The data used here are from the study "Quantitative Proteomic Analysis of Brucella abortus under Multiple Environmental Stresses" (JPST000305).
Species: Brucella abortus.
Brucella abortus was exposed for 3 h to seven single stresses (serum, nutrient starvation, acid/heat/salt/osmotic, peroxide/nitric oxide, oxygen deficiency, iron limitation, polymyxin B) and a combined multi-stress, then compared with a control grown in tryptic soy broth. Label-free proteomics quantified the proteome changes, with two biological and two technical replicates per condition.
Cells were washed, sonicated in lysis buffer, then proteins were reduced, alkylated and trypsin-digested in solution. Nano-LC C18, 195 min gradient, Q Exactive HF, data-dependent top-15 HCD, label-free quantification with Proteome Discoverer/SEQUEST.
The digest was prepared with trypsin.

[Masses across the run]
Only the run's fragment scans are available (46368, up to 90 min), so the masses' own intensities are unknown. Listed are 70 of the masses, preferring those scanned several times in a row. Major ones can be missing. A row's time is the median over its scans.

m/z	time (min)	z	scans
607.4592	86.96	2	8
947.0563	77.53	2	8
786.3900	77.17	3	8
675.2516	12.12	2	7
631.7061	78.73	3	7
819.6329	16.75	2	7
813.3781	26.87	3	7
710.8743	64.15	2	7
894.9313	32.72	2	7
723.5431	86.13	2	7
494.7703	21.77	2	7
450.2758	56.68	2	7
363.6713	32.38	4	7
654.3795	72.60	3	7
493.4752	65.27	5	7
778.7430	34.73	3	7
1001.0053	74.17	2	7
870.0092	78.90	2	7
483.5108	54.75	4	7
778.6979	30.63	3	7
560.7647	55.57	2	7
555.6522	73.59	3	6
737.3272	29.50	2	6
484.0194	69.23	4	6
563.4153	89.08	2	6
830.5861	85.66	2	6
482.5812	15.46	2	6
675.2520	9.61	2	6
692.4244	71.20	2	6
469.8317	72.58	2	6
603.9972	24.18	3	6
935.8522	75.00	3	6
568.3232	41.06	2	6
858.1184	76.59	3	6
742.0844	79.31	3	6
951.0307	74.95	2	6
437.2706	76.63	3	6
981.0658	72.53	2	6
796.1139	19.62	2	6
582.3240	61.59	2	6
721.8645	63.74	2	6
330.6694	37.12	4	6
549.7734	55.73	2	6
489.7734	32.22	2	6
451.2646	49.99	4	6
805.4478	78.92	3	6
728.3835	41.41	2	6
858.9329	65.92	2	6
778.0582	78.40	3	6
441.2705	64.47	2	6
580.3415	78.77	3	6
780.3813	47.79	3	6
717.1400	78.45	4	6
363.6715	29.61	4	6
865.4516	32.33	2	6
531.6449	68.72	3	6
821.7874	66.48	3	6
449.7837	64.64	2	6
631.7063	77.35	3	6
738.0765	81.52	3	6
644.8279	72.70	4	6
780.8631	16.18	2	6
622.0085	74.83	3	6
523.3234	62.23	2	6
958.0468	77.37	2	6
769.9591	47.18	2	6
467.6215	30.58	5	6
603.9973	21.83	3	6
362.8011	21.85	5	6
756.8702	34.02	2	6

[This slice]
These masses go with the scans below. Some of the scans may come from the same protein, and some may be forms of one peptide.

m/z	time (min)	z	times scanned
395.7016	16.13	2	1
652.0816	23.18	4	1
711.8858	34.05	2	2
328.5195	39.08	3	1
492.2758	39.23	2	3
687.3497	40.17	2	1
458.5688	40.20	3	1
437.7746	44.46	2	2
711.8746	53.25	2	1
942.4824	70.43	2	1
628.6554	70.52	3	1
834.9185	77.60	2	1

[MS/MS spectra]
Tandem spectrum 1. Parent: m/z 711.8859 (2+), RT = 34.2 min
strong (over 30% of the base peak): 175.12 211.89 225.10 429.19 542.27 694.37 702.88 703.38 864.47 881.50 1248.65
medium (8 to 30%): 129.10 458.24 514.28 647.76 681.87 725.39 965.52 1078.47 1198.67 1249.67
Peptide: HSGFIPGIRPGER [strong]
Peak labels:
175.12 y1
225.10 b2
429.19 b4
458.24 y4
514.28 a5
542.27 b5
702.88 precursor-H2O++
703.38 precursor-H2O++ iso1
864.47 y8-NH3
881.50 y8
1198.67 y11
1248.65 b12

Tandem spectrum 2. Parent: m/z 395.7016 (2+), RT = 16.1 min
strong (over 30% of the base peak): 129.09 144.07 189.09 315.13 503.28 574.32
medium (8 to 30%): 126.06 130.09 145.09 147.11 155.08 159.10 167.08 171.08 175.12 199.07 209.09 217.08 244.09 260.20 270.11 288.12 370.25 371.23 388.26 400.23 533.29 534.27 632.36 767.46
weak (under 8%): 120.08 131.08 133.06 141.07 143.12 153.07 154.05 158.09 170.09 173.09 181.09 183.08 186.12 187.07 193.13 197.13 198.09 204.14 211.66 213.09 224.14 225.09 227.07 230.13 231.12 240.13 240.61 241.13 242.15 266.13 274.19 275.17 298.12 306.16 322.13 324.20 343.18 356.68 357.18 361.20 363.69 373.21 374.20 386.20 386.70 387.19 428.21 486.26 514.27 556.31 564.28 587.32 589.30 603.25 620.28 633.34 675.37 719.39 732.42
Peptide: DTADQLK [very strong]
Peak labels:
130.09 y1-NH3
147.11 y1
155.08 internal TA-H2O
173.09 internal TA
187.07 internal AD
189.09 a2
199.07 b2-H2O
217.08 b2
244.09 internal DQ
260.20 y2
270.11 b3-H2O
288.12 b3
315.13 internal ADQ
357.18 internal DQL
370.25 y3-H2O
371.23 y3-NH3
387.19 precursor-NH3++
388.26 y3
428.21 internal ADQL
503.28 y4
556.31 y5-H2O
574.32 y5
675.37 y6

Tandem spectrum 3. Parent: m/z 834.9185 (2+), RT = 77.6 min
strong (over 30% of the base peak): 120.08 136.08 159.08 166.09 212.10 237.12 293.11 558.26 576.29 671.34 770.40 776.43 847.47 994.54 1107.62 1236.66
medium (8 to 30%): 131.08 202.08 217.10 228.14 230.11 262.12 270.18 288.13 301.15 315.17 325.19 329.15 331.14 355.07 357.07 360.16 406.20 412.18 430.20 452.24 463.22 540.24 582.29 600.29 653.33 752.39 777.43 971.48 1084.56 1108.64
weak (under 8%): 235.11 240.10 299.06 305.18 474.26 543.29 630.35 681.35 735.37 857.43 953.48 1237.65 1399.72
Peptide: ASAAEQLVSNLNFSAF [very strong]
Peak labels:
120.08 imm(F)
131.08 a2
159.08 b2
166.09 y1
202.08 internal SN
212.10 b3-H2O
217.10 internal FS-H2O
228.14 internal NL
230.11 b3
235.11 internal FS
237.12 y2
262.12 internal NF
301.15 b4
315.17 internal SNL
329.15 internal AEQ
412.18 b5-H2O
430.20 b5
540.24 b6-H2O
558.26 b6
653.33 b7-H2O
671.34 b7
752.39 b8-H2O
770.40 b8
857.43 b9
953.48 b10-H2O
971.48 b10
1084.56 b11

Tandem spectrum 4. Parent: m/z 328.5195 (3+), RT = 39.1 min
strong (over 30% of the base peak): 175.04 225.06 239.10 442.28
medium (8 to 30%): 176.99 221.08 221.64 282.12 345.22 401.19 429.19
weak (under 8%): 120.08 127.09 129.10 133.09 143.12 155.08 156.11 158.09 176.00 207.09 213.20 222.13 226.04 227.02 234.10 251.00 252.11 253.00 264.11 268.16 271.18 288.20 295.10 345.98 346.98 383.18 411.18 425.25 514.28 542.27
Against scan 1, the neutral mass is about 439.22 Da lighter. The peaks in common include scan 1's b4 and b5. Moved by the same mass: that scan's y8 to 442.28 (y4 here).
Peptide: HSGFIPGIR [very strong]
Peak labels:
120.08 imm(F)
158.09 y1-NH3
207.09 b2-H2O
221.64 y4++
264.11 b3-H2O
268.16 internal IPG
271.18 y2-NH3
282.12 b3
288.20 y2
345.22 y3
401.19 a4
411.18 b4-H2O
425.25 y4-NH3
429.19 b4
442.28 y4
514.28 a5
542.27 b5

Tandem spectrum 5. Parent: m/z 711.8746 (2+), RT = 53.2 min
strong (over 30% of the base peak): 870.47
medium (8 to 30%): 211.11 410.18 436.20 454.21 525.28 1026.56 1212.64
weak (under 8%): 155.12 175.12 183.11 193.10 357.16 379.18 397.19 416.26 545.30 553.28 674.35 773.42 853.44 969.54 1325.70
Peptide: unassigned

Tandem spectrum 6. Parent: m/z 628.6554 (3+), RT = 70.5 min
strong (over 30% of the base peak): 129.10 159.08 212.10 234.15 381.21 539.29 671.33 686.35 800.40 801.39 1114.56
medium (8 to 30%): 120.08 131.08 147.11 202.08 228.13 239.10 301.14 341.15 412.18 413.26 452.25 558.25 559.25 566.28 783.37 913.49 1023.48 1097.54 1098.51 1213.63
Compared with scan 3, the neutral mass is about 215.12 Da heavier. The peaks in common include scan 3's b6 and b7. Shifted by that mass: that scan's y1 to 381.21 (y3 here), y2 to 452.25 (y4 here).
Peptide: ASAAEQLVSNLNFSAFSK [very strong]
Peak labels:
120.08 imm(F)
129.10 y1-H2O
131.08 a2
147.11 y1
202.08 internal SN
212.10 b3-H2O
228.13 internal NL
234.15 y2
381.21 y3
412.18 b5-H2O
452.25 y4
539.29 y5
558.25 b6
671.33 b7
686.35 y6
783.37 y7-NH3
800.40 y7
913.49 y8
1097.54 y10-NH3
1114.56 y10
1213.63 y11

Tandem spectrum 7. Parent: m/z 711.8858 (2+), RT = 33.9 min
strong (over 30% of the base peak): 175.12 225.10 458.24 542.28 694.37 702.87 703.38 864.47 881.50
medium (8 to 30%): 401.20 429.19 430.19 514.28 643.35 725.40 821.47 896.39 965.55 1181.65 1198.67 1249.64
The same precursor as scan 1 and at about the same time. The peaks in common include that scan's b2, b4, b5, y1, y4, y8 and y11.
Peptide: HSGFIPGIRPGER [very strong]
Peak labels:
175.12 y1
225.10 b2
429.19 b4
458.24 y4
542.28 b5
643.35 y12++
702.87 precursor-H2O++
703.38 precursor-NH3++
864.47 y8-NH3
881.50 y8
965.55 b9
1181.65 y11-NH3
1198.67 y11

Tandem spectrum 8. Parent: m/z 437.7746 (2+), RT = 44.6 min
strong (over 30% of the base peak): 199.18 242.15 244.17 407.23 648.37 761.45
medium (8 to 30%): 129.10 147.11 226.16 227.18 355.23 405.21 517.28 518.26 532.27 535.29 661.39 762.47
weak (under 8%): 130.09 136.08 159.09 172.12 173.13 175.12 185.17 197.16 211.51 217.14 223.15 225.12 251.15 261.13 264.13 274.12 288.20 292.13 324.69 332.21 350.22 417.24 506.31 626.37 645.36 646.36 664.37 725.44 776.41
Peptide: LLIQYPK [very strong]
Peak labels:
129.10 y1-H2O
130.09 y1-NH3
136.08 imm(Y)
147.11 y1
199.18 a2
226.16 y2-H2O
227.18 b2
242.15 internal IQ
244.17 y2
261.13 internal YP
264.13 internal QY-CO
292.13 internal QY
324.69 y5++
355.23 internal LIQ
405.21 internal IQY
407.23 y3
517.28 y4-H2O
518.26 y4-NH3
535.29 y4
648.37 y5
761.45 y6

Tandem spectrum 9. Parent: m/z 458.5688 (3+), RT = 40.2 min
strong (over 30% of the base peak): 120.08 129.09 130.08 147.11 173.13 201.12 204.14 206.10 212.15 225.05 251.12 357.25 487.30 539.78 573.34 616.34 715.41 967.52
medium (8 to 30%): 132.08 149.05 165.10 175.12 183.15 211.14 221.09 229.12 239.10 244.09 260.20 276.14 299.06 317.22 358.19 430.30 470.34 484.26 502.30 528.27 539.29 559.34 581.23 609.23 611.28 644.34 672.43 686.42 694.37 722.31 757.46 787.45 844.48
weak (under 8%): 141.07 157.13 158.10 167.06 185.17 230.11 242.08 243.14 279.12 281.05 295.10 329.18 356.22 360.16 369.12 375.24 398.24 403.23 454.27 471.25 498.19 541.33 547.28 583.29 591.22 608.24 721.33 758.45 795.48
Peptide: MFQGDTSHLPLK [very strong]
Peak labels:
120.08 imm(F)
130.08 y1-NH3
147.11 y1
251.12 a2
260.20 y2
279.12 b2
357.25 y3
398.24 y7++
470.34 y4
484.26 y9++
539.29 y10-H2O++
539.78 y10-NH3++
795.48 y7
967.52 y9
Probably co-isolated: KLPDFQPGDTVR, charge 3, m/z 458.25; its peaks: y1 175.12, y3 375.24, b4 454.27, y5 547.28, y6 644.34

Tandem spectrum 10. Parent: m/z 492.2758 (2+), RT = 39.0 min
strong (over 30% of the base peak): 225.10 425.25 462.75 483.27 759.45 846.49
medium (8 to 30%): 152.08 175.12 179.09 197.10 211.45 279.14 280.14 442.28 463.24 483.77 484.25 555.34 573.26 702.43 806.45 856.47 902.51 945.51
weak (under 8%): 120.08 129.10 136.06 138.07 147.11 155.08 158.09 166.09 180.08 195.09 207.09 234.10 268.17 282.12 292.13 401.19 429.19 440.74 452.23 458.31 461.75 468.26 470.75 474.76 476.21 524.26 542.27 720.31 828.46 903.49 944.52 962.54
Same neutral mass as scan 4, at another charge and at about the same time. The peaks in common include scan 4's b3, b4, b5 and y4.
Peptide: HSGFIPGIR [very strong]
Peak labels:
120.08 imm(F)
155.08 internal PG
158.09 y1-NH3
175.12 y1
197.10 a2
207.09 b2-H2O
225.10 b2
268.17 internal IPG
282.12 b3
292.13 internal SGF
401.19 a4
425.25 y4-NH3
429.19 b4
442.28 y4
483.27 precursor-H2O++
483.77 precursor-NH3++
524.26 b5-H2O
542.27 b5
702.43 y6
759.45 y7
846.49 y8

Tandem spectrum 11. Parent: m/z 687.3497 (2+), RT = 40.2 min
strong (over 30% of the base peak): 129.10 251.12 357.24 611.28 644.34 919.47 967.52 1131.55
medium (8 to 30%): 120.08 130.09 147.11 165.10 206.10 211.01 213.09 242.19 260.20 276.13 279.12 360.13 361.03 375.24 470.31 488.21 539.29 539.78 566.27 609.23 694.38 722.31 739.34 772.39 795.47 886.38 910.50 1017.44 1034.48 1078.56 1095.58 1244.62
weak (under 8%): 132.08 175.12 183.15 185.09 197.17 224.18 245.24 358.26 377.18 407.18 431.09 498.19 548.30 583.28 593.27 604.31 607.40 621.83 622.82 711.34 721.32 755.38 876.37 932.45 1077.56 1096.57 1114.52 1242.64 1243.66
Same neutral mass as scan 9, in a different charge state and at about the same time. Recurring here: scan 9's b2, y1, y2, y7 and y9.
Peptide: MFQGDTSHLPLK [very strong]
Peak labels:
120.08 imm(F)
129.10 y1-H2O
130.09 y1-NH3
147.11 y1
251.12 a2
260.20 y2
279.12 b2
407.18 b3
539.29 y10-H2O++
539.78 y10-NH3++
548.30 y10++
607.40 y5
621.83 y11++
795.47 y7
910.50 y8
967.52 y9
1017.44 b9
1077.56 y10-H2O
1078.56 y10-NH3
1095.58 y10
1114.52 b10
1242.64 y11
Probably co-isolated: KLPDFQPGDTVR, charge 2, m/z 686.87; its peaks: y1 175.12, b2 242.19, y3 375.24, y6 644.34, y8 919.47, y10 1131.55

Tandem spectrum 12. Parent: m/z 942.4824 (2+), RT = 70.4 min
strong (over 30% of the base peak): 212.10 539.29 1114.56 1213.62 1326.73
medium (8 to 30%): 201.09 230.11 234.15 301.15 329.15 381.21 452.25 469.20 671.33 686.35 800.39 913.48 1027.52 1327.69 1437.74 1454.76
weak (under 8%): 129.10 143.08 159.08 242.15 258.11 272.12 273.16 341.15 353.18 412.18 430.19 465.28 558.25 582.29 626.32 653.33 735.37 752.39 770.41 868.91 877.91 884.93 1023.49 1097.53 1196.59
The same neutral mass as scan 6, at another charge and at about the same time. The peaks in common include scan 6's y3, y4, y5, y6, y7, y8, y10 and y11.
Peptide: ASAAEQLVSNLNFSAFSK [very strong]
Peak labels:
129.10 y1-H2O
143.08 internal AA
159.08 b2
201.09 internal AE
212.10 b3-H2O
230.11 b3
234.15 y2
242.15 internal QL
258.11 internal EQ
272.12 internal AAE
273.16 a4
301.15 b4
329.15 internal AEQ
381.21 y3
412.18 b5-H2O
430.19 b5
452.25 y4
539.29 y5
558.25 b6
653.33 b7-H2O
671.33 b7
686.35 y6
752.39 b8-H2O
770.41 b8
800.39 y7
913.48 y8
1027.52 y9
1097.53 y10-NH3
1114.56 y10
1196.59 y11-NH3
1213.62 y11
1437.74 y13-NH3
1454.76 y13

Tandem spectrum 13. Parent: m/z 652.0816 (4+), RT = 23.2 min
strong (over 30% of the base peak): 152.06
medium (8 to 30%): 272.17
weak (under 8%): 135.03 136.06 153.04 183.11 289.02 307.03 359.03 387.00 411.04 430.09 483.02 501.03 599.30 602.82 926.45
Peptide: no reliable match

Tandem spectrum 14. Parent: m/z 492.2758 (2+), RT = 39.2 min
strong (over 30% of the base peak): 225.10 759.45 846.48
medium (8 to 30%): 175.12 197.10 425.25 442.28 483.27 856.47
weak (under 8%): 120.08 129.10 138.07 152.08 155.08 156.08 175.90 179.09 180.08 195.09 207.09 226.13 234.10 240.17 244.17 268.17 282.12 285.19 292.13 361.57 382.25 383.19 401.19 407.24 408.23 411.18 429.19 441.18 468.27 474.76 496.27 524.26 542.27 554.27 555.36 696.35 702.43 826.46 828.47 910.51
The same precursor as scan 10 and at about the same time. Recurring here: scan 10's b3, b4, b5, y1, y4, y6, y7 and y8.
Peptide: HSGFIPGIR [very strong]
Peak labels:
120.08 imm(F)
155.08 internal PG
175.12 y1
197.10 a2
207.09 b2-H2O
225.10 b2
268.17 internal IPG
282.12 b3
401.19 a4
411.18 b4-H2O
425.25 y4-NH3
429.19 b4
442.28 y4
483.27 precursor-H2O++
524.26 b5-H2O
542.27 b5
555.36 y5
696.35 b7
702.43 y6
759.45 y7
828.47 y8-H2O
846.48 y8

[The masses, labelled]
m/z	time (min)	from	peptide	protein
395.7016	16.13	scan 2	DTADQLK	secY
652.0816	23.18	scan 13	no label	-
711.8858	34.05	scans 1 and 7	HSGFIPGIRPGER	secY
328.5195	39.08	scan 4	HSGFIPGIR	secY
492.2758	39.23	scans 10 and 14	HSGFIPGIR	secY
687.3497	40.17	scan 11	MFQGDTSHLPLK	secY
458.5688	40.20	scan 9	MFQGDTSHLPLK	secY
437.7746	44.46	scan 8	LLIQYPK	secY
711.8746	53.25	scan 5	no label	-
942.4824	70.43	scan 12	ASAAEQLVSNLNFSAFSK	secY
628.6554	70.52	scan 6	ASAAEQLVSNLNFSAFSK	secY
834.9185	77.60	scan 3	ASAAEQLVSNLNFSAF	secY

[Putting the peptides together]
- Scans 1, 2, 3, 4, 6, 7, 8, 9, 10, 11, 12 and 14: 7 peptides of Protein translocase subunit SecY (secY, Q57CS8). These scans cover residues 2-19, 245-251, 258-269, 342-348 and 350-362 of its 446 residues.